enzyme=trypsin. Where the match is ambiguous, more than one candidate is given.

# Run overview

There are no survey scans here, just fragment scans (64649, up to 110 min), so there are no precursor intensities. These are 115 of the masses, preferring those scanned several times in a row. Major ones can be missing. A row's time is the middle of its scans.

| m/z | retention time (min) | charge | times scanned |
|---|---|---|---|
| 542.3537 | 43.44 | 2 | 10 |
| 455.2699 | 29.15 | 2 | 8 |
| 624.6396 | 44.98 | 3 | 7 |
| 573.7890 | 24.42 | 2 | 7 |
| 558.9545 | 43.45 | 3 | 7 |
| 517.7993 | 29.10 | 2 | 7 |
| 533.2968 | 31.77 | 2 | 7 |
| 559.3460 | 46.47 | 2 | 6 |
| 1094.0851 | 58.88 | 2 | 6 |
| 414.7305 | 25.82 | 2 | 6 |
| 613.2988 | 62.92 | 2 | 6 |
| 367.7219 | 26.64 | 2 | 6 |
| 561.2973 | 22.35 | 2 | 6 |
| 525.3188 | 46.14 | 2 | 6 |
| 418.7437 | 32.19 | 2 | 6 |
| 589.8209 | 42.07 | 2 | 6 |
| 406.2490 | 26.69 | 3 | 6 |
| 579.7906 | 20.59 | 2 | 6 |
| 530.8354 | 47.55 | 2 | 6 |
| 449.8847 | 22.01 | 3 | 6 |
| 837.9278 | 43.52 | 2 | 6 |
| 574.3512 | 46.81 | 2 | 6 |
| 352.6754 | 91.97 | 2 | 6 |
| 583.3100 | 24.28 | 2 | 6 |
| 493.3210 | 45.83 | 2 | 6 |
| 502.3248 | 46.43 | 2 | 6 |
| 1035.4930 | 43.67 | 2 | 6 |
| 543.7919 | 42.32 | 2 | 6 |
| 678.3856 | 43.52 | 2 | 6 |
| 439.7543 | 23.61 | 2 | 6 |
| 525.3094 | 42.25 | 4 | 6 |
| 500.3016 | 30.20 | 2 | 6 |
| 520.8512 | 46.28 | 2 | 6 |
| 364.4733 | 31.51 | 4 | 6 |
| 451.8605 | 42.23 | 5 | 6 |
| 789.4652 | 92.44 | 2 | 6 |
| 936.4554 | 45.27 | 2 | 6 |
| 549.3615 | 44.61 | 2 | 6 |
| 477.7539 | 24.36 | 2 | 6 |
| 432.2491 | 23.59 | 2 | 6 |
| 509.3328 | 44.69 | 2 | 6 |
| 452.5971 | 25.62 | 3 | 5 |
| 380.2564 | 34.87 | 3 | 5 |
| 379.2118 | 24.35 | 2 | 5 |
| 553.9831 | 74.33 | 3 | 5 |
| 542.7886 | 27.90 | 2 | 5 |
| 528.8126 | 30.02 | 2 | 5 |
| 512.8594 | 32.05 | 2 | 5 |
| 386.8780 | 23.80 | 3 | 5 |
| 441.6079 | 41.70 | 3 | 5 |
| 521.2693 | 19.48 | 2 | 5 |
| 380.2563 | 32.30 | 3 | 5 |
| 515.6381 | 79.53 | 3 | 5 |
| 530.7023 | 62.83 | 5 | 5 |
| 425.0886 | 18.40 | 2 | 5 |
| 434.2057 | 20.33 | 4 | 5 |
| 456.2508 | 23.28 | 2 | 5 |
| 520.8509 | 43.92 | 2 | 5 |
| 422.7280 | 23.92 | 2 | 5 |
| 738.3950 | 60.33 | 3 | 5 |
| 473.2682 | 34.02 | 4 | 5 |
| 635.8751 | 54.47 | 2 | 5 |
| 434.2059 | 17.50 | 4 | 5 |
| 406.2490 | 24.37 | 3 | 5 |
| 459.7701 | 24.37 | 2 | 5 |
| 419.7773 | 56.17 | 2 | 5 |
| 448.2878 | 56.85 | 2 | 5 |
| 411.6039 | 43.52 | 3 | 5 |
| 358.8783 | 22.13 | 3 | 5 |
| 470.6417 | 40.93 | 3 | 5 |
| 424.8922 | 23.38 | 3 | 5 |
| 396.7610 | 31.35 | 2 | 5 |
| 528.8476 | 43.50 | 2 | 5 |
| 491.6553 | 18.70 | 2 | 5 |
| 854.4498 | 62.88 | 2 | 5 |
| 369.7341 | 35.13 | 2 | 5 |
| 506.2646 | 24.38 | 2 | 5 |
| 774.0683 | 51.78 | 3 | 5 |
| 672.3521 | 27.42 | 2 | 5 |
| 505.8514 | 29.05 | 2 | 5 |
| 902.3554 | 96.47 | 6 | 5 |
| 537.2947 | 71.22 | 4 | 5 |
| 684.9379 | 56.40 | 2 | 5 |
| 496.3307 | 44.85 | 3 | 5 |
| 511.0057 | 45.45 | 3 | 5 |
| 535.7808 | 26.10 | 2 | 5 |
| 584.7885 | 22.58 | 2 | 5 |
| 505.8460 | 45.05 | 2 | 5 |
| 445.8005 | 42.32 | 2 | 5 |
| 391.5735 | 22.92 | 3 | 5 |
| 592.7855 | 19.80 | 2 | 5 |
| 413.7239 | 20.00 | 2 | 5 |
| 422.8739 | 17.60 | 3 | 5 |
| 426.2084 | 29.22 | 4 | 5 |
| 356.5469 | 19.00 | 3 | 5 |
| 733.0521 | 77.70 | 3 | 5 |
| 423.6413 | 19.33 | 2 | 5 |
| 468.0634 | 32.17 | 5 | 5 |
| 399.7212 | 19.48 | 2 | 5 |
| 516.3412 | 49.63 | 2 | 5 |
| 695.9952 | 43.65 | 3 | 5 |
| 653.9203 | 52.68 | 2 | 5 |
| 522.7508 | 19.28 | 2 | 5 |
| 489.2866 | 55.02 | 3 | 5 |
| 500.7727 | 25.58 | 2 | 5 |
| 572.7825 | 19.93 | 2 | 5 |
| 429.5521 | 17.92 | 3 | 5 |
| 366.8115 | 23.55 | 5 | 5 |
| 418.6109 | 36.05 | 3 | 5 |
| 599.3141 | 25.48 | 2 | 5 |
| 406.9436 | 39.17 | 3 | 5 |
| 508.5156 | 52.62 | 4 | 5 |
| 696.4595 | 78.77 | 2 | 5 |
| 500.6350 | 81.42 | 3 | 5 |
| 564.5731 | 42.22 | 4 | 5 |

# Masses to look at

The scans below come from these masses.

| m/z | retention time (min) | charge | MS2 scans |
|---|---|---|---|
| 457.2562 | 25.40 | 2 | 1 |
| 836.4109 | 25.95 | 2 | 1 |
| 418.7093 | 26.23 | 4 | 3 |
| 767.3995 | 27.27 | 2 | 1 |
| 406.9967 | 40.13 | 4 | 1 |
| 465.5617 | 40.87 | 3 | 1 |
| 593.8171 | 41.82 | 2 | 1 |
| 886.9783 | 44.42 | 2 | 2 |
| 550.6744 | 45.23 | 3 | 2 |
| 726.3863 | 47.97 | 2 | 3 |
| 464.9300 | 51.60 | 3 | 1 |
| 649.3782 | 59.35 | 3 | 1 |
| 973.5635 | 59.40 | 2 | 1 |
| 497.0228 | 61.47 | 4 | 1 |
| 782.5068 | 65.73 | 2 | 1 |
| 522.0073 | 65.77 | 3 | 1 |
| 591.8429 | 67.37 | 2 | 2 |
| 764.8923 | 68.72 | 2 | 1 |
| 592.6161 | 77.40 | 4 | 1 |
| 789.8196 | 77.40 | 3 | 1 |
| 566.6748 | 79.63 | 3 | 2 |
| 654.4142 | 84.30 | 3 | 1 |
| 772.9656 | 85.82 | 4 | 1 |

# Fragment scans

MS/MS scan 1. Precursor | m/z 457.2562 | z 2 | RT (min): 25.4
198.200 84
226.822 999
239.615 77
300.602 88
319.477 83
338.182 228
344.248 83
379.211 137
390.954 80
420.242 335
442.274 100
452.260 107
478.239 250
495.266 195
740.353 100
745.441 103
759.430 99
Sequences that fit: none found

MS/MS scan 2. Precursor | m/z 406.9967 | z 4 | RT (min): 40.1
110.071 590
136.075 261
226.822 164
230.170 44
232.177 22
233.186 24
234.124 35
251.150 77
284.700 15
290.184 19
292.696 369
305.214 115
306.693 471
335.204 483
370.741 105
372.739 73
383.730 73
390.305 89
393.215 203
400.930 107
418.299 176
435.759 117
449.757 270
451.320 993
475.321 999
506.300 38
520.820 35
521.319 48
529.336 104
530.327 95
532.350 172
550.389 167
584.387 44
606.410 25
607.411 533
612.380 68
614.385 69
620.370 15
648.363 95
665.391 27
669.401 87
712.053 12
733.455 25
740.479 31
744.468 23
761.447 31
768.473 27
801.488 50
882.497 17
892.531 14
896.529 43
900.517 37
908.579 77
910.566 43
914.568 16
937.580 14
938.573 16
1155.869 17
Sequences that fit:
#1 [TMTpro]-IHGTANIYK[TMTpro] | fairly confident
Interpreted peaks:
110.071 590 immonium H
136.075 261 immonium Y
226.822 164 ?
230.170 44 ?
232.177 22 ?
233.186 24 ?
234.124 35 ?
251.150 77 ?
284.700 15 ?
290.184 19 ?
292.696 369 ?
305.214 115 tag ion
306.693 471 b3++
335.204 483 ?
370.741 105 ?
372.739 73 ?
383.730 73 b5-H2O++
390.305 89 a1+
393.215 203 ?
400.930 107 ?
418.299 176 b1+
435.759 117 ?
449.757 270 b6++
451.320 993 y1+
475.321 999 ?
506.300 38 b7++
520.820 35 ?
521.319 48 ?
529.336 104 ?
530.327 95 ?
532.350 172 ?
550.389 167 ?
584.387 44 a3+
606.410 25 ?
607.411 533 ?
612.380 68 b3+
614.385 69 y2+
620.370 15 ?
648.363 95 ?
665.391 27 ?
669.401 87 ?
712.053 12 ?
733.455 25 ?
740.479 31 ?
744.468 23 ?
761.447 31 ?
768.473 27 ?
801.488 50 ?
882.497 17 ?
892.531 14 ?
896.529 43 ?
900.517 37 ?
908.579 77 ?
910.566 43 ?
914.568 16 ?
937.580 14 ?
938.573 16 ?
1155.869 17 ?

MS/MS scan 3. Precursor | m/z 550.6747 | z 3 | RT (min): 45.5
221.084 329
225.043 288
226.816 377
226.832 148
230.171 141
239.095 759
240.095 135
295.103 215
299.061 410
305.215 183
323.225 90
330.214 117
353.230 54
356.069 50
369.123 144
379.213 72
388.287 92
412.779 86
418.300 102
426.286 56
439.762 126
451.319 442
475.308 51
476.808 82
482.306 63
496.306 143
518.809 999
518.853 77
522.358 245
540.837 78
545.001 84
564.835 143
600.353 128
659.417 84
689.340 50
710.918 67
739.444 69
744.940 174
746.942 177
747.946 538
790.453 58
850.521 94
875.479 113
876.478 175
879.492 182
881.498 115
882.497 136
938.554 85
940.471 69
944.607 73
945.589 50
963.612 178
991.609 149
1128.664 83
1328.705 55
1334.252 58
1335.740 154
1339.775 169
Sequences that fit:
#1 [TMTpro]-RFAQAIHAK[TMTpro] | fairly confident
Interpreted peaks:
221.084 329 ?
225.043 288 ?
226.816 377 ?
226.832 148 ?
230.171 141 ?
239.095 759 ?
240.095 135 ?
295.103 215 ?
299.061 410 ?
305.215 183 tag ion
323.225 90 ?
330.214 117 y3++
353.230 54 ?
356.069 50 ?
369.123 144 ?
379.213 72 ?
388.287 92 ?
412.779 86 ?
418.300 102 ?
426.286 56 ?
439.762 126 b5++
451.319 442 y1+
475.308 51 ?
476.808 82 ?
482.306 63 ?
496.306 143 b6++
518.809 999 ?
518.853 77 ?
522.358 245 y2+
540.837 78 ?
545.001 84 precursor-NH3+++
564.835 143 b7++
600.353 128 b8++
659.417 84 y3+
689.340 50 ?
710.918 67 ?
739.444 69 ?
744.940 174 ?
746.942 177 ?
747.946 538 ?
790.453 58 b4-NH3+
850.521 94 ?
875.479 113 ?
876.478 175 ?
879.492 182 ?
881.498 115 ?
882.497 136 ?
938.554 85 ?
940.471 69 ?
944.607 73 ?
945.589 50 ?
963.612 178 a6+
991.609 149 b6+
1128.664 83 b7+
1328.705 55 ?
1334.252 58 ?
1335.740 154 ?
1339.775 169 ?

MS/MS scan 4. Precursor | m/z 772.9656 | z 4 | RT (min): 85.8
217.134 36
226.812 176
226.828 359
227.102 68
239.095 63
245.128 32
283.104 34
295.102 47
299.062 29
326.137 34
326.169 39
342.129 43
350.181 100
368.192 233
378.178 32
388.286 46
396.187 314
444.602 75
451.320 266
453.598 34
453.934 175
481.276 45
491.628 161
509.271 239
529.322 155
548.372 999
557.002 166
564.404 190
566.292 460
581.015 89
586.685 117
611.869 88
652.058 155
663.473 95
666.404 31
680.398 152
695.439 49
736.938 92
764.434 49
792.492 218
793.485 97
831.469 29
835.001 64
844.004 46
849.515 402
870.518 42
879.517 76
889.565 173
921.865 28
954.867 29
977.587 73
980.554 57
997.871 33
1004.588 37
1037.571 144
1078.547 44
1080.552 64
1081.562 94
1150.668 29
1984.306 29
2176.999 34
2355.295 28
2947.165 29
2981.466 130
Sequences that fit:
#1 [TMTpro]-VK[TMTpro]VN[Deamidated]GDHLITALTIDPEVLK[TMTpro] | fairly confident
Interpreted peaks:
217.134 36 ?
226.812 176 ?
226.828 359 ?
227.102 68 ?
239.095 63 ?
245.128 32 ?
283.104 34 ?
295.102 47 ?
299.062 29 ?
326.137 34 ?
326.169 39 internal-IDP
342.129 43 internal-DPE
350.181 100 ?
368.192 233 ?
378.178 32 ?
388.286 46 ?
396.187 314 ?
444.602 75 ?
451.320 266 y1+
453.598 34 ?
453.934 175 b7+++
481.276 45 ?
491.628 161 b8+++
509.271 239 ?
529.322 155 b9+++
548.372 999 ?
557.002 166 ?
564.404 190 y2+
566.292 460 ?
581.015 89 ?
586.685 117 b11+++
611.869 88 b6++
652.058 155 ?
663.473 95 y3+
666.404 31 y9++
680.398 152 b7++
695.439 49 ?
736.938 92 b8++
764.434 49 ?
792.492 218 ?
793.485 97 b9++
831.469 29 ?
835.001 64 b10-H2O++
844.004 46 b10++
849.515 402 ?
870.518 42 b11-H2O++
879.517 76 b11++
889.565 173 y5+
921.865 28 ?
954.867 29 ?
977.587 73 b13-H2O++
980.554 57 ?
997.871 33 ?
1004.588 37 y6+
1037.571 144 ?
1078.547 44 ?
1080.552 64 ?
1081.562 94 ?
1150.668 29 ?
1984.306 29 ?
2176.999 34 ?
2355.295 28 ?
2947.165 29 ?
2981.466 130 ?

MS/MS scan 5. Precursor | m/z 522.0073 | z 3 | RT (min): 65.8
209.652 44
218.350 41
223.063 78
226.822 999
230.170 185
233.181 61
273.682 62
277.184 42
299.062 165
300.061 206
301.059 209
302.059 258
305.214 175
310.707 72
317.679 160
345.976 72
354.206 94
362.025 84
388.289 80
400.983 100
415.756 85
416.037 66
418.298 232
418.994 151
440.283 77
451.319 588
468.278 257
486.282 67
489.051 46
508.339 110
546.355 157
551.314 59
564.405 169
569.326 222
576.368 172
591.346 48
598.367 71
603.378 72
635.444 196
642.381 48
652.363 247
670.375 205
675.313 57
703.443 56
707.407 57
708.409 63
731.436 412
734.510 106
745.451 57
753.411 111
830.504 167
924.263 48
Sequences that fit:
#1 [TMTpro]-IQGQVVALK[TMTpro] | confident
Interpreted peaks:
209.652 44 ?
218.350 41 ?
223.063 78 ?
226.822 999 ?
230.170 185 ?
233.181 61 ?
273.682 62 ?
277.184 42 ?
299.062 165 ?
300.061 206 ?
301.059 209 ?
302.059 258 ?
305.214 175 tag ion
310.707 72 ?
317.679 160 ?
345.976 72 ?
354.206 94 ?
362.025 84 ?
388.289 80 ?
400.983 100 ?
415.756 85 ?
416.037 66 ?
418.298 232 b1+
418.994 151 ?
440.283 77 ?
451.319 588 y1+
468.278 257 ?
486.282 67 ?
489.051 46 ?
508.339 110 ?
546.355 157 b2+
551.314 59 ?
564.405 169 y2+
569.326 222 ?
576.368 172 ?
591.346 48 ?
598.367 71 ?
603.378 72 b3+
635.444 196 y3+
642.381 48 ?
652.363 247 ?
670.375 205 ?
675.313 57 ?
703.443 56 a4+
707.407 57 ?
708.409 63 ?
731.436 412 b4+
734.510 106 y4+
745.451 57 ?
753.411 111 ?
830.504 167 b5+
924.263 48 ?

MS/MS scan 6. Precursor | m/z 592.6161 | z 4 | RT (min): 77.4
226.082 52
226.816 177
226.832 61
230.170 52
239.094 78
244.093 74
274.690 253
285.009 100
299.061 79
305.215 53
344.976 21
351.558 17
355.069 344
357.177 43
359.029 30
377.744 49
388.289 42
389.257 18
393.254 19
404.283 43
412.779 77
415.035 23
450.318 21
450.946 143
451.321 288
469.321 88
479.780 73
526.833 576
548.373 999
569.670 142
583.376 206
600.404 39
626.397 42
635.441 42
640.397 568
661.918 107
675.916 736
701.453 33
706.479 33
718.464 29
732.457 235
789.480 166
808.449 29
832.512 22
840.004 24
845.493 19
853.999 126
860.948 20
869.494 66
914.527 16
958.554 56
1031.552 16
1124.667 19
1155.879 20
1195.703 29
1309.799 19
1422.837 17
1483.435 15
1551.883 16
Sequences that fit:
#1 [TMTpro]-SK[TMTpro]LDLNALNELPK[TMTpro] | confident
Interpreted peaks:
226.082 52 internal-NE-H2O
226.816 177 ?
226.832 61 ?
230.170 52 ?
239.094 78 ?
244.093 74 internal-NE
274.690 253 y2++
285.009 100 ?
299.061 79 ?
305.215 53 tag ion
344.976 21 ?
351.558 17 ?
355.069 344 ?
357.177 43 internal-LNE
359.029 30 ?
377.744 49 ?
388.289 42 ?
389.257 18 ?
393.254 19 ?
404.283 43 ?
412.779 77 b2++
415.035 23 ?
450.318 21 ?
450.946 143 ?
451.321 288 y1+
469.321 88 b3++
479.780 73 ?
526.833 576 b4++
548.373 999 y2+
569.670 142 ?
583.376 206 b5++
600.404 39 ?
626.397 42 ?
635.441 42 ?
640.397 568 b6++
661.918 107 ?
675.916 736 b7++
701.453 33 ?
706.479 33 ?
718.464 29 ?
732.457 235 b8++
789.480 166 b9++
808.449 29 ?
832.512 22 ?
840.004 24 ?
845.493 19 b10-NH3++
853.999 126 b10++
860.948 20 ?
869.494 66 ?
914.527 16 ?
958.554 56 ?
1031.552 16 ?
1124.667 19 ?
1155.879 20 ?
1195.703 29 ?
1309.799 19 ?
1422.837 17 ?
1483.435 15 ?
1551.883 16 ?
Looks chimeric with: [TMTpro]-VPVTAEGLAAIK[TMTpro], 3+, precursor 593.04. Ions: b3+ at 600.40; y3+ at 635.44; b4+ at 701.45; y4+ at 706.48; b7+ at 958.55

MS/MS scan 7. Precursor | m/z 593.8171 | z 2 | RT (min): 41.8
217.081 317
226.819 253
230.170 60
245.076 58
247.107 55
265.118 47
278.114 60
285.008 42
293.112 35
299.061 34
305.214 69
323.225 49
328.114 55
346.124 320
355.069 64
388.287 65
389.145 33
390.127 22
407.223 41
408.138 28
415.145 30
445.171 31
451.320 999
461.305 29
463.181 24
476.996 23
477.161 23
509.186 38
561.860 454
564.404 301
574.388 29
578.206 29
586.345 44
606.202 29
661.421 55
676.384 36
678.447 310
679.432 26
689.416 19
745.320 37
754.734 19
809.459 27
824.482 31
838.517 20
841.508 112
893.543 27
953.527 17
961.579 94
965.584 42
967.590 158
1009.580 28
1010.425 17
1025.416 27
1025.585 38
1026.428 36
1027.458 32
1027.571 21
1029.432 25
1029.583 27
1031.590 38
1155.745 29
Sequences that fit:
#1 TDEYNIK[TMTpro] | confident
Interpreted peaks:
217.081 317 b2+
226.819 253 ?
230.170 60 ?
245.076 58 internal-DE
247.107 55 ?
265.118 47 internal-EY-CO
278.114 60 internal-YN
285.008 42 ?
293.112 35 internal-EY
299.061 34 ?
305.214 69 tag ion
323.225 49 ?
328.114 55 b3-H2O+
346.124 320 b3+
355.069 64 ?
388.287 65 ?
389.145 33 ?
390.127 22 internal-DEY-H2O
407.223 41 ?
408.138 28 internal-DEY
415.145 30 ?
445.171 31 ?
451.320 999 y1+
461.305 29 ?
463.181 24 ?
476.996 23 ?
477.161 23 ?
509.186 38 b4+
561.860 454 ?
564.404 301 y2+
574.388 29 ?
578.206 29 ?
586.345 44 ?
606.202 29 b5-NH3+
661.421 55 y3-NH3+
676.384 36 ?
678.447 310 y3+
679.432 26 ?
689.416 19 ?
745.320 37 ?
754.734 19 ?
809.459 27 ?
824.482 31 y4-NH3+
838.517 20 ?
841.508 112 y4+
893.543 27 ?
953.527 17 y5-NH3+
961.579 94 ?
965.584 42 ?
967.590 158 ?
1009.580 28 ?
1010.425 17 ?
1025.416 27 ?
1025.585 38 ?
1026.428 36 ?
1027.458 32 ?
1027.571 21 ?
1029.432 25 ?
1029.583 27 ?
1031.590 38 ?
1155.745 29 ?

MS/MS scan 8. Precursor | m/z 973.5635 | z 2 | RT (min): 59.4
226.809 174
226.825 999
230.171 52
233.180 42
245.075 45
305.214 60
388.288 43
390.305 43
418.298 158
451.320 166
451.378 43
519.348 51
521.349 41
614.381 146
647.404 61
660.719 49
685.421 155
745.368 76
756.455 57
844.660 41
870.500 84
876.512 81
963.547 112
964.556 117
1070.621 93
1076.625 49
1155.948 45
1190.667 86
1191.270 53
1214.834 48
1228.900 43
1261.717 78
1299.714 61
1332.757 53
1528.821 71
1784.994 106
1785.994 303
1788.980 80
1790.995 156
Sequences that fit:
#1 [TMTpro]-LTQTQSLNAAYK[TMTpro] | confident
Interpreted peaks:
226.809 174 ?
226.825 999 ?
230.171 52 ?
233.180 42 ?
245.075 45 ?
305.214 60 tag ion
388.288 43 ?
390.305 43 a1+
418.298 158 b1+
451.320 166 y1+
451.378 43 ?
519.348 51 b2+
521.349 41 ?
614.381 146 y2+
647.404 61 b3+
660.719 49 ?
685.421 155 y3+
745.368 76 ?
756.455 57 y4+
844.660 41 ?
870.500 84 y5+
876.512 81 b5+
963.547 112 b6+
964.556 117 precursor-H2O++
1070.621 93 y7+
1076.625 49 b7+
1155.948 45 ?
1190.667 86 b8+
1191.270 53 ?
1214.834 48 ?
1228.900 43 ?
1261.717 78 b9+
1299.714 61 y9+
1332.757 53 b10+
1528.821 71 y11+
1784.994 106 ?
1785.994 303 ?
1788.980 80 ?
1790.995 156 ?

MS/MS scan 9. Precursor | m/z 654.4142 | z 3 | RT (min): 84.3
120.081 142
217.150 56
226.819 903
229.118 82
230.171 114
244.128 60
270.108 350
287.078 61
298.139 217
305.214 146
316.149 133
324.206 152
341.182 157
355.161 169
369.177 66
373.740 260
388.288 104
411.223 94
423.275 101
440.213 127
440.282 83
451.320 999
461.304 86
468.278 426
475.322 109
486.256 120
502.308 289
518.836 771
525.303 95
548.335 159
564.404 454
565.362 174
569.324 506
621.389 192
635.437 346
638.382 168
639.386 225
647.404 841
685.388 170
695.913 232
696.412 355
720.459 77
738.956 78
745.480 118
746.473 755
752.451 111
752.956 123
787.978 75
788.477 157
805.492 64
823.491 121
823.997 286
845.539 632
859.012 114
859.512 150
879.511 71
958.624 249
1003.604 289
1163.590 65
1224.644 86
Sequences that fit:
#1 [TMTpro]-GVSVVVLPGDVALK[TMTpro] | confident
Interpreted peaks:
120.081 142 ?
217.150 56 ?
226.819 903 ?
229.118 82 ?
230.171 114 ?
244.128 60 ?
270.108 350 internal-PGD
287.078 61 ?
298.139 217 ?
305.214 146 tag ion
316.149 133 ?
324.206 152 ?
341.182 157 ?
355.161 169 ?
369.177 66 internal-PGDV
373.740 260 ?
388.288 104 ?
411.223 94 ?
423.275 101 ?
440.213 127 internal-PGDVA
440.282 83 ?
451.320 999 y1+
461.304 86 b2+
468.278 426 ?
475.322 109 ?
486.256 120 ?
502.308 289 y7++
518.836 771 ?
525.303 95 ?
548.335 159 b3+
564.404 454 y2+
565.362 174 ?
569.324 506 ?
621.389 192 ?
635.437 346 y3+
638.382 168 ?
639.386 225 ?
647.404 841 b4+
685.388 170 ?
695.913 232 ?
696.412 355 ?
720.459 77 ?
738.956 78 ?
745.480 118 ?
746.473 755 b5+
752.451 111 ?
752.956 123 ?
787.978 75 ?
788.477 157 ?
805.492 64 ?
823.491 121 ?
823.997 286 ?
845.539 632 b6+
859.012 114 ?
859.512 150 ?
879.511 71 ?
958.624 249 b7+
1003.604 289 y7+
1163.590 65 ?
1224.644 86 ?

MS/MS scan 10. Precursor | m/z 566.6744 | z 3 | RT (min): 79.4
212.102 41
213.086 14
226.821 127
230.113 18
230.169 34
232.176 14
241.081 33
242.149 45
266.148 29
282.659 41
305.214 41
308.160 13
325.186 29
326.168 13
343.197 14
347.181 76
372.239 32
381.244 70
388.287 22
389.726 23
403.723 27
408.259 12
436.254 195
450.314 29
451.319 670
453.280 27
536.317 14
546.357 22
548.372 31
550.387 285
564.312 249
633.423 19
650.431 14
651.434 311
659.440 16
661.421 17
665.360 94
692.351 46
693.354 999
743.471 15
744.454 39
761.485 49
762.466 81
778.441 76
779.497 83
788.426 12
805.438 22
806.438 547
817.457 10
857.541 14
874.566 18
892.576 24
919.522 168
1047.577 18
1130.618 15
Sequences that fit:
#1 [TMTpro]-MQEILQTVK[TMTpro] | confident
Interpreted peaks:
212.102 41 internal-QT-H2O
213.086 14 ?
226.821 127 ?
230.113 18 internal-QT
230.169 34 ?
232.176 14 ?
241.081 33 ?
242.149 45 internal-LQ
266.148 29 ?
282.659 41 ?
305.214 41 tag ion
308.160 13 ?
325.186 29 internal-LQT-H2O
326.168 13 ?
343.197 14 internal-LQT
347.181 76 ?
372.239 32 ?
381.244 70 y4-H2O++
388.287 22 ?
389.726 23 ?
403.723 27 ?
408.259 12 a1+
436.254 195 b1+
450.314 29 ?
451.319 670 y1+
453.280 27 ?
536.317 14 a2+
546.357 22 ?
548.372 31 ?
550.387 285 y2+
564.312 249 b2+
633.423 19 y3-H2O+
650.431 14 ?
651.434 311 y3+
659.440 16 ?
661.421 17 ?
665.360 94 a3+
692.351 46 ?
693.354 999 b3+
743.471 15 ?
744.454 39 ?
761.485 49 y4-H2O+
762.466 81 y4-NH3+
778.441 76 a4+
779.497 83 y4+
788.426 12 b4-H2O+
805.438 22 ?
806.438 547 b4+
817.457 10 ?
857.541 14 ?
874.566 18 y5-H2O+
892.576 24 y5+
919.522 168 b5+
1047.577 18 b6+
1130.618 15 b7-H2O+

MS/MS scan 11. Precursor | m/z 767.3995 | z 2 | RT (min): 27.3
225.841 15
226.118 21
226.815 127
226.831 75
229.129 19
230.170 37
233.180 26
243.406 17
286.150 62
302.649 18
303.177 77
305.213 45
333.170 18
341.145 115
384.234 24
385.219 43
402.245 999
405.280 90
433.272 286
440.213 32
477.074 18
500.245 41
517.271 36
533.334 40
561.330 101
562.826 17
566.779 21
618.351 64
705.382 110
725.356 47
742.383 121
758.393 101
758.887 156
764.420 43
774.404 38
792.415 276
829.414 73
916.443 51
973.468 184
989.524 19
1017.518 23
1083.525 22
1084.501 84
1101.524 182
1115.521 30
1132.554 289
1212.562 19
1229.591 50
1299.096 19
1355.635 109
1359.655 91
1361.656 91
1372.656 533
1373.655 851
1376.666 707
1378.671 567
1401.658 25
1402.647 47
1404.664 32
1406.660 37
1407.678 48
Sequences that fit:
#1 [TMTpro]-QQGSSPQDVGAR | confident
Interpreted peaks:
225.841 15 ?
226.118 21 internal-PQ
226.815 127 ?
226.831 75 ?
229.129 19 y2-NH3+
230.170 37 ?
233.180 26 ?
243.406 17 ?
286.150 62 y3-NH3+
302.649 18 ?
303.177 77 y3+
305.213 45 tag ion
333.170 18 ?
341.145 115 internal-PQD
384.234 24 y4-H2O+
385.219 43 y4-NH3+
402.245 999 y4+
405.280 90 a1+
433.272 286 b1+
440.213 32 internal-PQDV
477.074 18 ?
500.245 41 y5-NH3+
517.271 36 y5+
533.334 40 a2+
561.330 101 b2+
562.826 17 ?
566.779 21 ?
618.351 64 b3+
705.382 110 b4+
725.356 47 y7-NH3+
742.383 121 y7+
758.393 101 precursor-H2O++
758.887 156 precursor-NH3++
764.420 43 a5+
774.404 38 b5-H2O+
792.415 276 b5+
829.414 73 y8+
916.443 51 y9+
973.468 184 y10+
989.524 19 a7+
1017.518 23 b7+
1083.525 22 ?
1084.501 84 y11-NH3+
1101.524 182 y11+
1115.521 30 b8-NH3+
1132.554 289 b8+
1212.562 19 ?
1229.591 50 ?
1299.096 19 ?
1355.635 109 ?
1359.655 91 ?
1361.656 91 ?
1372.656 533 ?
1373.655 851 ?
1376.666 707 ?
1378.671 567 ?
1401.658 25 ?
1402.647 47 ?
1404.664 32 ?
1406.660 37 ?
1407.678 48 ?

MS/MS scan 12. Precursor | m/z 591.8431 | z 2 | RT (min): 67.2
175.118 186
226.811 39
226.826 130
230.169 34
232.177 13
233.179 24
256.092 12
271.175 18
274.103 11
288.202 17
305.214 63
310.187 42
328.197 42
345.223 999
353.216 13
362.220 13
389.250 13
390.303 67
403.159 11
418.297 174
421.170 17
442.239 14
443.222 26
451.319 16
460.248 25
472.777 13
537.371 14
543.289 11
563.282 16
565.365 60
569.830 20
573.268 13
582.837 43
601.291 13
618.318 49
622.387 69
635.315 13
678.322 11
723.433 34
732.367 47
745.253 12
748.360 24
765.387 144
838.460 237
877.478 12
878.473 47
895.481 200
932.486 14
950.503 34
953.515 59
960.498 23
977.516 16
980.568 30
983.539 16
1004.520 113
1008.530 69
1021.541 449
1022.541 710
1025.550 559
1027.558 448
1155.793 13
Sequences that fit:
#1 [TMTpro]-LFGTDGIR | confident
Interpreted peaks:
175.118 186 y1+
226.811 39 ?
226.826 130 ?
230.169 34 ?
232.177 13 ?
233.179 24 ?
256.092 12 internal-GTD-H2O
271.175 18 y2-NH3+
274.103 11 internal-GTD
288.202 17 y2+
305.214 63 tag ion
310.187 42 ?
328.197 42 y3-NH3+
345.223 999 y3+
353.216 13 ?
362.220 13 ?
389.250 13 ?
390.303 67 a1+
403.159 11 ?
418.297 174 b1+
421.170 17 internal-FGTD
442.239 14 y4-H2O+
443.222 26 y4-NH3+
451.319 16 ?
460.248 25 y4+
472.777 13 ?
537.371 14 a2+
543.289 11 y5-H2O+
563.282 16 ?
565.365 60 b2+
569.830 20 ?
573.268 13 ?
582.837 43 precursor-H2O++
601.291 13 y6-NH3+
618.318 49 y6+
622.387 69 b3+
635.315 13 ?
678.322 11 ?
723.433 34 b4+
732.367 47 ?
745.253 12 ?
748.360 24 y7-NH3+
765.387 144 y7+
838.460 237 b5+
877.478 12 b6-H2O+
878.473 47 ?
895.481 200 b6+
932.486 14 ?
950.503 34 ?
953.515 59 ?
960.498 23 ?
977.516 16 ?
980.568 30 ?
983.539 16 ?
1004.520 113 ?
1008.530 69 ?
1021.541 449 ?
1022.541 710 ?
1025.550 559 ?
1027.558 448 ?
1155.793 13 ?

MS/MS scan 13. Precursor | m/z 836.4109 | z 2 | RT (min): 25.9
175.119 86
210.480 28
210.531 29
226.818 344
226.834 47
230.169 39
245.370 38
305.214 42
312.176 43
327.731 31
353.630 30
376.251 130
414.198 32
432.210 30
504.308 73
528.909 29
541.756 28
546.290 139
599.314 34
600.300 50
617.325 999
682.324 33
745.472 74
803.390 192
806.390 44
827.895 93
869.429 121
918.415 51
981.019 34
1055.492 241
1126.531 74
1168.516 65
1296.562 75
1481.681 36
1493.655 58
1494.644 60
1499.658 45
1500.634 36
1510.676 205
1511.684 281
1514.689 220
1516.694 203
Sequences that fit:
#1 [TMTpro]-AQSYDADAPHHR | confident
Interpreted peaks:
175.119 86 y1+
210.480 28 ?
210.531 29 ?
226.818 344 ?
226.834 47 ?
230.169 39 ?
245.370 38 ?
305.214 42 tag ion
312.176 43 y2+
327.731 31 ?
353.630 30 ?
376.251 130 b1+
414.198 32 ?
432.210 30 y3-NH3+
504.308 73 b2+
528.909 29 ?
541.756 28 ?
546.290 139 y4+
599.314 34 ?
600.300 50 y5-NH3+
617.325 999 y5+
682.324 33 ?
745.472 74 ?
803.390 192 y7+
806.390 44 ?
827.895 93 precursor-NH3++
869.429 121 b5+
918.415 51 y8+
981.019 34 ?
1055.492 241 b7+
1126.531 74 b8+
1168.516 65 y10+
1296.562 75 y11+
1481.681 36 ?
1493.655 58 ?
1494.644 60 ?
1499.658 45 ?
1500.634 36 ?
1510.676 205 ?
1511.684 281 ?
1514.689 220 ?
1516.694 203 ?

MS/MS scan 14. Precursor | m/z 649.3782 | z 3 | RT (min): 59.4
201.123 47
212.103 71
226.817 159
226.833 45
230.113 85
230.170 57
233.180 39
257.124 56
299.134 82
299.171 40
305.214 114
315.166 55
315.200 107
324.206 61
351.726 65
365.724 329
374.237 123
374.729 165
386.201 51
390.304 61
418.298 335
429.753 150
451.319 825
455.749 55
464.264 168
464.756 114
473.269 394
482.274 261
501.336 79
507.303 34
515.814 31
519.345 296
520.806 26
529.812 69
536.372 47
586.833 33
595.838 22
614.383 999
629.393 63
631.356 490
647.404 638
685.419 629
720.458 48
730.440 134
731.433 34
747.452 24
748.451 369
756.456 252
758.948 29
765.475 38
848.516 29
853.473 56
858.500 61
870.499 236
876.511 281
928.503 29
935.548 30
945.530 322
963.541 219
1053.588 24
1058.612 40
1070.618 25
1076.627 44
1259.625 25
Same neutral mass as scan 8, in a different charge state and at about the same time. Recurring here: scan 8's b6+, b7+, y1+, y2+, y3+, y4+, y5+ and y7+.
Sequences that fit:
#1 [TMTpro]-LTQTQSLNAAYK[TMTpro] | confident
Interpreted peaks:
201.123 47 internal-SL
212.103 71 internal-TQ-H2O
226.817 159 ?
226.833 45 ?
230.113 85 internal-TQ
230.170 57 ?
233.180 39 ?
257.124 56 internal-NAA
299.134 82 ?
299.171 40 internal-LNA
305.214 114 tag ion
315.166 55 internal-SLN
315.200 107 ?
324.206 61 ?
351.726 65 ?
365.724 329 ?
374.237 123 ?
374.729 165 ?
386.201 51 internal-SLNA
390.304 61 a1+
418.298 335 b1+
429.753 150 ?
451.319 825 y1+
455.749 55 ?
464.264 168 ?
464.756 114 ?
473.269 394 ?
482.274 261 ?
501.336 79 b2-H2O+
507.303 34 ?
515.814 31 ?
519.345 296 b2+
520.806 26 ?
529.812 69 ?
536.372 47 ?
586.833 33 ?
595.838 22 ?
614.383 999 y2+
629.393 63 b3-H2O+
631.356 490 ?
647.404 638 b3+
685.419 629 y3+
720.458 48 a4+
730.440 134 b4-H2O+
731.433 34 ?
747.452 24 ?
748.451 369 b4+
756.456 252 y4+
758.948 29 ?
765.475 38 ?
848.516 29 a5+
853.473 56 y5-NH3+
858.500 61 b5-H2O+
870.499 236 y5+
876.511 281 b5+
928.503 29 ?
935.548 30 a6+
945.530 322 b6-H2O+
963.541 219 b6+
1053.588 24 y7-NH3+
1058.612 40 b7-H2O+
1070.618 25 y7+
1076.627 44 b7+
1259.625 25 ?

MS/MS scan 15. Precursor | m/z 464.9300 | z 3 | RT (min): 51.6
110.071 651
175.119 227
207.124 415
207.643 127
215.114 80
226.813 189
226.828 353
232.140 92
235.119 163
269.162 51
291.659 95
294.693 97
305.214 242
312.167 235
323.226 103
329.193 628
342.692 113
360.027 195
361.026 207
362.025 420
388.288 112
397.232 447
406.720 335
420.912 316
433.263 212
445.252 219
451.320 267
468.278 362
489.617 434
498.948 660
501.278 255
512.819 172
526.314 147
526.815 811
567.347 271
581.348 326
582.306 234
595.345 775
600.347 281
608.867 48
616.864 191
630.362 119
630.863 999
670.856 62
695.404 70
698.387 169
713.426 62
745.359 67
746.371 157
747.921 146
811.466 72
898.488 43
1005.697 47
Sequences that fit:
#1 [TMTpro]-YVMLHGVNR | fairly confident
Interpreted peaks:
110.071 651 immonium H
175.119 227 y1+
207.124 415 ?
207.643 127 ?
215.114 80 ?
226.813 189 ?
226.828 353 ?
232.140 92 ?
235.119 163 ?
269.162 51 ?
291.659 95 y5++
294.693 97 ?
305.214 242 tag ion
312.167 235 ?
323.226 103 ?
329.193 628 ?
342.692 113 ?
360.027 195 ?
361.026 207 ?
362.025 420 ?
388.288 112 ?
397.232 447 ?
406.720 335 ?
420.912 316 ?
433.263 212 ?
445.252 219 y4+
451.320 267 ?
468.278 362 b1+
489.617 434 ?
498.948 660 ?
501.278 255 ?
512.819 172 ?
526.314 147 ?
526.815 811 ?
567.347 271 b2+
581.348 326 ?
582.306 234 y5+
595.345 775 ?
600.347 281 ?
608.867 48 ?
616.864 191 ?
630.362 119 ?
630.863 999 ?
670.856 62 ?
695.404 70 ?
698.387 169 b3+
713.426 62 ?
745.359 67 ?
746.371 157 ?
747.921 146 ?
811.466 72 b4+
898.488 43 ?
1005.697 47 ?

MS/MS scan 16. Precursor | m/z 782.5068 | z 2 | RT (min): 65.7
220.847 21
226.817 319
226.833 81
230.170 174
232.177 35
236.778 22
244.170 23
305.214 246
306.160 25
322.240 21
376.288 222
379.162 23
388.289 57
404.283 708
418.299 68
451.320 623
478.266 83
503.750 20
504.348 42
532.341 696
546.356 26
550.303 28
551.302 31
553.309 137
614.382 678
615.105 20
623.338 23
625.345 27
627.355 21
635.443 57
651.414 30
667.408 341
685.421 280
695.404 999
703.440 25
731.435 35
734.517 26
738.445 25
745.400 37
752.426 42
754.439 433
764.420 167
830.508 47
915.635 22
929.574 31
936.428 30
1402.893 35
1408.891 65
The same neutral mass as scan 5, at another charge and at about the same time. Recurring here: scan 5's b1+, b2+, b4+, b5+, y1+, y3+ and y4+.
Sequences that fit:
#1 [TMTpro]-IQGQVVALK[TMTpro] | fairly confident
Interpreted peaks:
220.847 21 ?
226.817 319 ?
226.833 81 ?
230.170 174 ?
232.177 35 ?
236.778 22 ?
244.170 23 ?
305.214 246 tag ion
306.160 25 ?
322.240 21 ?
376.288 222 ?
379.162 23 ?
388.289 57 ?
404.283 708 ?
418.299 68 b1+
451.320 623 y1+
478.266 83 ?
503.750 20 ?
504.348 42 ?
532.341 696 ?
546.356 26 b2+
550.303 28 ?
551.302 31 ?
553.309 137 ?
614.382 678 ?
615.105 20 ?
623.338 23 ?
625.345 27 ?
627.355 21 ?
635.443 57 y3+
651.414 30 ?
667.408 341 ?
685.421 280 ?
695.404 999 ?
703.440 25 a4+
731.435 35 b4+
734.517 26 y4+
738.445 25 ?
745.400 37 ?
752.426 42 ?
754.439 433 ?
764.420 167 ?
830.508 47 b5+
915.635 22 ?
929.574 31 b6+
936.428 30 ?
1402.893 35 ?
1408.891 65 ?

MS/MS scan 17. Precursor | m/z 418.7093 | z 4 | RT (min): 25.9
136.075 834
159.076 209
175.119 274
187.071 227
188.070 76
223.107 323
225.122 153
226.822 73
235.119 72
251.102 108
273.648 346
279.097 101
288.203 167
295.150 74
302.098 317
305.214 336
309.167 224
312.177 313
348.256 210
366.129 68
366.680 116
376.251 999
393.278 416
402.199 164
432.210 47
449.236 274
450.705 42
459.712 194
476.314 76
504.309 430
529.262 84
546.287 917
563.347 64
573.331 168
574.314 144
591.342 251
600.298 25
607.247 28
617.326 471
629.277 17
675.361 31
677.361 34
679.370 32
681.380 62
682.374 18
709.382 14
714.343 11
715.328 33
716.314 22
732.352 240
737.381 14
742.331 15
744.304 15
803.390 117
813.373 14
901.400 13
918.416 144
Same neutral mass as scan 13, in a different charge state and at about the same time. Shared peaks include scan 13's b1+, b2+, y1+, y2+, y4+, y5+, y7+ and y8+.
Sequences that fit:
#1 [TMTpro]-AQSYDADAPHHR | confident
Interpreted peaks:
136.075 834 immonium Y
159.076 209 internal-DA-CO
175.119 274 y1+
187.071 227 internal-DA
188.070 76 ?
223.107 323 internal-SY-CO
225.122 153 y3++
226.822 73 ?
235.119 72 internal-PH
251.102 108 internal-SY
273.648 346 y4++
279.097 101 internal-YD
288.203 167 ?
295.150 74 y2-NH3+
302.098 317 internal-DAD
305.214 336 tag ion
309.167 224 y5++
312.177 313 y2+
348.256 210 a1+
366.129 68 internal-SYD
366.680 116 y6++
376.251 999 b1+
393.278 416 ?
402.199 164 y7++
432.210 47 y3-NH3+
449.236 274 y3+
450.705 42 y8-H2O++
459.712 194 y8++
476.314 76 a2+
504.309 430 b2+
529.262 84 y4-NH3+
546.287 917 y4+
563.347 64 a3+
573.331 168 b3-H2O+
574.314 144 b3-NH3+
591.342 251 b3+
600.298 25 y5-NH3+
607.247 28 ?
617.326 471 y5+
629.277 17 ?
675.361 31 ?
677.361 34 ?
679.370 32 ?
681.380 62 ?
682.374 18 ?
709.382 14 ?
714.343 11 y6-H2O+
715.328 33 y6-NH3+
716.314 22 ?
732.352 240 y6+
737.381 14 b4-NH3+
742.331 15 ?
744.304 15 ?
803.390 117 y7+
813.373 14 ?
901.400 13 ?
918.416 144 y8+

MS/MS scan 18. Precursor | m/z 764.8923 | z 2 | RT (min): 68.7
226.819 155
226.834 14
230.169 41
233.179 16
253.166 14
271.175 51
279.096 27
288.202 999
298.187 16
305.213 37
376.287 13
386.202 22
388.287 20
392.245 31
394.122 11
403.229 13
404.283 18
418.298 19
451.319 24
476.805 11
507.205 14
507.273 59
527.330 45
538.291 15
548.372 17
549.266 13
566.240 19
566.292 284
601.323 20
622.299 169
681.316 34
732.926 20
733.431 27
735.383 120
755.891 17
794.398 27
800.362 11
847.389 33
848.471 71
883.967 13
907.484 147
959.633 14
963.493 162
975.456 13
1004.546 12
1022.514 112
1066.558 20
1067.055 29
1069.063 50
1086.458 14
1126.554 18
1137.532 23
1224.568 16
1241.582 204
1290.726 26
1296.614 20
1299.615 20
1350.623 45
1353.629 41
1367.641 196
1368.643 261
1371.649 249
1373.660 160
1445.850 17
Sequences that fit:
#1 [TMTpro]-SDDLLDYDIR | confident
Interpreted peaks:
226.819 155 ?
226.834 14 ?
230.169 41 ?
233.179 16 ?
253.166 14 ?
271.175 51 y2-NH3+
279.096 27 internal-DY
288.202 999 y2+
298.187 16 ?
305.213 37 tag ion
376.287 13 ?
386.202 22 y3-NH3+
388.287 20 ?
392.245 31 b1+
394.122 11 internal-DYD
403.229 13 y3+
404.283 18 ?
418.298 19 ?
451.319 24 ?
476.805 11 ?
507.205 14 internal-LDYD
507.273 59 b2+
527.330 45 ?
538.291 15 ?
548.372 17 ?
549.266 13 y4-NH3+
566.240 19 ?
566.292 284 y4+
601.323 20 ?
622.299 169 b3+
681.316 34 y5+
732.926 20 ?
733.431 27 ?
735.383 120 b4+
755.891 17 precursor-H2O++
794.398 27 y6+
800.362 11 ?
847.389 33 ?
848.471 71 b5+
883.967 13 ?
907.484 147 y7+
959.633 14 ?
963.493 162 b6+
975.456 13 ?
1004.546 12 ?
1022.514 112 y8+
1066.558 20 ?
1067.055 29 ?
1069.063 50 ?
1086.458 14 ?
1126.554 18 b7+
1137.532 23 y9+
1224.568 16 ?
1241.582 204 b8+
1290.726 26 ?
1296.614 20 ?
1299.615 20 ?
1350.623 45 ?
1353.629 41 ?
1367.641 196 ?
1368.643 261 ?
1371.649 249 ?
1373.660 160 ?
1445.850 17 ?

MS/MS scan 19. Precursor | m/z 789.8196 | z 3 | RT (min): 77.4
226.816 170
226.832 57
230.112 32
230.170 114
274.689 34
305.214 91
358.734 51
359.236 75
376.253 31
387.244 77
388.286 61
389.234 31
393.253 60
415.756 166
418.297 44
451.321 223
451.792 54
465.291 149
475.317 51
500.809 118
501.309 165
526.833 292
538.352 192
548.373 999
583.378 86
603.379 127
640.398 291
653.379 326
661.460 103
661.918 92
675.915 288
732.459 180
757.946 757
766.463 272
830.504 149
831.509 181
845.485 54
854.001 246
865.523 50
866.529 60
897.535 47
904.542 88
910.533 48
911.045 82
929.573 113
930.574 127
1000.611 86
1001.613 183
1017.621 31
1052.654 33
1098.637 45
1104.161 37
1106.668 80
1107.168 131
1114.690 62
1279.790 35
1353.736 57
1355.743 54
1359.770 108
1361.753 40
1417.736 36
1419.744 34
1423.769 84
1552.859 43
Same neutral mass as scan 6, at another charge and at about the same time. Shared peaks include that scan's b5++, b6++, b7++, b8++, b10++, y1+, y2+ and y2++.
Sequences that fit:
#1 [TMTpro]-SK[TMTpro]LDLNALNELPK[TMTpro] | confident
Interpreted peaks:
226.816 170 ?
226.832 57 ?
230.112 32 ?
230.170 114 ?
274.689 34 y2++
305.214 91 tag ion
358.734 51 ?
359.236 75 ?
376.253 31 ?
387.244 77 y4-NH3++
388.286 61 ?
389.234 31 ?
393.253 60 ?
415.756 166 ?
418.297 44 ?
451.321 223 y1+
451.792 54 ?
465.291 149 ?
475.317 51 ?
500.809 118 y6-NH3++
501.309 165 ?
526.833 292 b4++
538.352 192 ?
548.373 999 y2+
583.378 86 b5++
603.379 127 ?
640.398 291 b6++
653.379 326 ?
661.460 103 y3+
661.918 92 ?
675.915 288 b7++
732.459 180 b8++
757.946 757 ?
766.463 272 ?
830.504 149 ?
831.509 181 ?
845.485 54 b10-NH3++
854.001 246 b10++
865.523 50 ?
866.529 60 ?
897.535 47 ?
904.542 88 y5+
910.533 48 b11++
911.045 82 ?
929.573 113 ?
930.574 127 ?
1000.611 86 y6-NH3+
1001.613 183 ?
1017.621 31 y6+
1052.654 33 b4+
1098.637 45 ?
1104.161 37 ?
1106.668 80 ?
1107.168 131 ?
1114.690 62 ?
1279.790 35 b6+
1353.736 57 ?
1355.743 54 ?
1359.770 108 ?
1361.753 40 ?
1417.736 36 ?
1419.744 34 ?
1423.769 84 ?
1552.859 43 ?

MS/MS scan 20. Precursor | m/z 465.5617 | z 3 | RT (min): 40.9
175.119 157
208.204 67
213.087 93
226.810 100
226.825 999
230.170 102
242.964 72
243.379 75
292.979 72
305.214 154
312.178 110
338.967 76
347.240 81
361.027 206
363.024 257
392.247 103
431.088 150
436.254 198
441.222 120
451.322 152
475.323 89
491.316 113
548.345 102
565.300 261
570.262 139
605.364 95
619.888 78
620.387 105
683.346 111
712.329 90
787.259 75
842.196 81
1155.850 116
Sequences that fit:
#1 [TMTpro]-MEM[Oxidation]LEEHR | confident
Interpreted peaks:
175.119 157 y1+
208.204 67 ?
213.087 93 ?
226.810 100 ?
226.825 999 ?
230.170 102 ?
242.964 72 ?
243.379 75 ?
292.979 72 ?
305.214 154 tag ion
312.178 110 y2+
338.967 76 ?
347.240 81 ?
361.027 206 ?
363.024 257 ?
392.247 103 ?
431.088 150 ?
436.254 198 b1+
441.222 120 y3+
451.322 152 ?
475.323 89 ?
491.316 113 ?
548.345 102 ?
565.300 261 b2+
570.262 139 y4+
605.364 95 ?
619.888 78 ?
620.387 105 ?
683.346 111 y5+
712.329 90 b3+
787.259 75 ?
842.196 81 ?
1155.850 116 ?

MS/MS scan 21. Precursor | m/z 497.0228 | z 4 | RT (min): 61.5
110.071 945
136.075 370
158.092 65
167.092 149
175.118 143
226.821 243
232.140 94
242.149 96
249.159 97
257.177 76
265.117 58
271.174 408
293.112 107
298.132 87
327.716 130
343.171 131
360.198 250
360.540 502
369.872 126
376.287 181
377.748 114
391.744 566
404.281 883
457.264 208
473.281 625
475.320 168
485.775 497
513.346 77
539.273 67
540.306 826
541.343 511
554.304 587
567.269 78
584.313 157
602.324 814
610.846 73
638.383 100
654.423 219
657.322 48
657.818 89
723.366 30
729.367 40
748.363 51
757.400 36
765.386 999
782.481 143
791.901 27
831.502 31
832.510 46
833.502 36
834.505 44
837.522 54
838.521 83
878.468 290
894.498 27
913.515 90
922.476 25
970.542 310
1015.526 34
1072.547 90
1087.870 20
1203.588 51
Sequences that fit:
#1 [TMTpro]-VHLQMGHLYELQGR | confident
Interpreted peaks:
110.071 945 immonium H
136.075 370 immonium Y
158.092 65 y1-NH3+
167.092 149 ?
175.118 143 y1+
226.821 243 ?
232.140 94 y2+
242.149 96 internal-LQ
249.159 97 ?
257.177 76 ?
265.117 58 internal-YE-CO
271.174 408 b2++
293.112 107 internal-YE
298.132 87 ?
327.716 130 b3++
343.171 131 y3-NH3+
360.198 250 y3+
360.540 502 ?
369.872 126 b7+++
376.287 181 a1+
377.748 114 ?
391.744 566 b4++
404.281 883 b1+
457.264 208 b5++
473.281 625 y4+
475.320 168 ?
485.775 497 b6++
513.346 77 a2+
539.273 67 ?
540.306 826 ?
541.343 511 b2+
554.304 587 b7++
567.269 78 ?
584.313 157 y5-H2O+
602.324 814 y5+
610.846 73 b8++
638.383 100 ?
654.423 219 b3+
657.322 48 y11-H2O++
657.818 89 y11-NH3++
723.366 30 ?
729.367 40 ?
748.363 51 y6-NH3+
757.400 36 ?
765.386 999 y6+
782.481 143 b4+
791.901 27 ?
831.502 31 ?
832.510 46 ?
833.502 36 ?
834.505 44 ?
837.522 54 ?
838.521 83 ?
878.468 290 y7+
894.498 27 ?
913.515 90 b5+
922.476 25 ?
970.542 310 b6+
1015.526 34 y8+
1072.547 90 y9+
1087.870 20 ?
1203.588 51 y10+

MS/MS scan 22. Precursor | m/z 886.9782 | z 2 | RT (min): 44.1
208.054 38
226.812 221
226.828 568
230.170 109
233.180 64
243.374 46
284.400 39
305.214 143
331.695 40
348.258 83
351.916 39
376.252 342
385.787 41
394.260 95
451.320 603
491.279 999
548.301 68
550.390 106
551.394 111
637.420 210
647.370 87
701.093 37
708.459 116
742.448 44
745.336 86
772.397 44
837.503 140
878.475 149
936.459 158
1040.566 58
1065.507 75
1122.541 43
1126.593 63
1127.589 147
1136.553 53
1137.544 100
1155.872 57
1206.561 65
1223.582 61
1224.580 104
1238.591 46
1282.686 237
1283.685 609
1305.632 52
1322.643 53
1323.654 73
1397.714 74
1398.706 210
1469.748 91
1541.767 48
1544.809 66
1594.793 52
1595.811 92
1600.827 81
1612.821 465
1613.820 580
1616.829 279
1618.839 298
Sequences that fit:
#1 [TMTpro]-AN[Deamidated]GVSSDEASVK[TMTpro] | confident
Interpreted peaks:
208.054 38 ?
226.812 221 ?
226.828 568 ?
230.170 109 ?
233.180 64 ?
243.374 46 ?
284.400 39 ?
305.214 143 tag ion
331.695 40 ?
348.258 83 a1+
351.916 39 ?
376.252 342 b1+
385.787 41 ?
394.260 95 ?
451.320 603 y1+
491.279 999 b2+
548.301 68 b3+
550.390 106 y2+
551.394 111 ?
637.420 210 y3+
647.370 87 b4+
701.093 37 ?
708.459 116 y4+
742.448 44 ?
745.336 86 ?
772.397 44 ?
837.503 140 y5+
878.475 149 precursor-NH3++
936.459 158 b7+
1040.566 58 ?
1065.507 75 b8+
1122.541 43 ?
1126.593 63 y8+
1127.589 147 ?
1136.553 53 b9+
1137.544 100 ?
1155.872 57 ?
1206.561 65 b10-NH3+
1223.582 61 b10+
1224.580 104 ?
1238.591 46 ?
1282.686 237 y10+
1283.685 609 ?
1305.632 52 b11-NH3+
1322.643 53 b11+
1323.654 73 b11+ isotope
1397.714 74 y11+
1398.706 210 ?
1469.748 91 ?
1541.767 48 ?
1544.809 66 ?
1594.793 52 ?
1595.811 92 ?
1600.827 81 ?
1612.821 465 ?
1613.820 580 ?
1616.829 279 ?
1618.839 298 ?

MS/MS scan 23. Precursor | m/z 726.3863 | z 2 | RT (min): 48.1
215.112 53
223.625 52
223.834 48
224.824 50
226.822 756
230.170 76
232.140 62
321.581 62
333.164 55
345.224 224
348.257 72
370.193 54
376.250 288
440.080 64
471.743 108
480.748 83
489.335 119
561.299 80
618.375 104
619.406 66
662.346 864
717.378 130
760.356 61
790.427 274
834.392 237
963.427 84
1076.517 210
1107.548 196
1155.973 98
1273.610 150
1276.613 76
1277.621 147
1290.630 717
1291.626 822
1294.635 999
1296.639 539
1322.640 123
Sequences that fit:
#1 [TMTpro]-ALEGDTSEIGR | confident
Interpreted peaks:
215.112 53 y2-NH3+
223.625 52 ?
223.834 48 ?
224.824 50 ?
226.822 756 ?
230.170 76 ?
232.140 62 y2+
321.581 62 ?
333.164 55 ?
345.224 224 y3+
348.257 72 a1+
370.193 54 ?
376.250 288 b1+
440.080 64 ?
471.743 108 ?
480.748 83 ?
489.335 119 b2+
561.299 80 y5+
618.375 104 b3+
619.406 66 ?
662.346 864 y6+
717.378 130 precursor-H2O++
760.356 61 ?
790.427 274 b5+
834.392 237 y8+
963.427 84 y9+
1076.517 210 y10+
1107.548 196 b8+
1155.973 98 ?
1273.610 150 ?
1276.613 76 ?
1277.621 147 ?
1290.630 717 ?
1291.626 822 ?
1294.635 999 ?
1296.639 539 ?
1322.640 123 ?

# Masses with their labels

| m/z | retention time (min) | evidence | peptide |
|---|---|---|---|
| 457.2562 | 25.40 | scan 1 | unknown |
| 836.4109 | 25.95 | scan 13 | [TMTpro]-AQSYDADAPHHR |
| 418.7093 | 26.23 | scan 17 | [TMTpro]-AQSYDADAPHHR |
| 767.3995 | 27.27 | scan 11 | [TMTpro]-QQGSSPQDVGAR |
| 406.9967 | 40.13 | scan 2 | [TMTpro]-IHGTANIYK[TMTpro] |
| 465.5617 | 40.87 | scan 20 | [TMTpro]-MEM[Oxidation]LEEHR |
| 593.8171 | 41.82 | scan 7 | TDEYNIK[TMTpro] |
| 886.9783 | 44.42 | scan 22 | [TMTpro]-AN[Deamidated]GVSSDEASVK[TMTpro] |
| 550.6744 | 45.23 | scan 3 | [TMTpro]-RFAQAIHAK[TMTpro] |
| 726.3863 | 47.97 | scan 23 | [TMTpro]-ALEGDTSEIGR |
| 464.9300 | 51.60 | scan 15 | [TMTpro]-YVMLHGVNR |
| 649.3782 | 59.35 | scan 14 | [TMTpro]-LTQTQSLNAAYK[TMTpro] |
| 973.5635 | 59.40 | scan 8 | [TMTpro]-LTQTQSLNAAYK[TMTpro] |
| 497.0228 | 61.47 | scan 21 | [TMTpro]-VHLQMGHLYELQGR |
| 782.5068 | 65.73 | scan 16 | [TMTpro]-IQGQVVALK[TMTpro] |
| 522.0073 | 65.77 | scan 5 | [TMTpro]-IQGQVVALK[TMTpro] |
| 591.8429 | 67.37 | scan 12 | [TMTpro]-LFGTDGIR |
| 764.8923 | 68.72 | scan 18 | [TMTpro]-SDDLLDYDIR |
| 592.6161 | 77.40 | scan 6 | [TMTpro]-SK[TMTpro]LDLNALNELPK[TMTpro] |
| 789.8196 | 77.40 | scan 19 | [TMTpro]-SK[TMTpro]LDLNALNELPK[TMTpro] |
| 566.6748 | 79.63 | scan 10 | [TMTpro]-MQEILQTVK[TMTpro] |
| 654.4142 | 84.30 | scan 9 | [TMTpro]-GVSVVVLPGDVALK[TMTpro] |
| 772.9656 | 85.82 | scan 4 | [TMTpro]-VK[TMTpro]VN[Deamidated]GDHLITALTIDPEVLK[TMTpro] |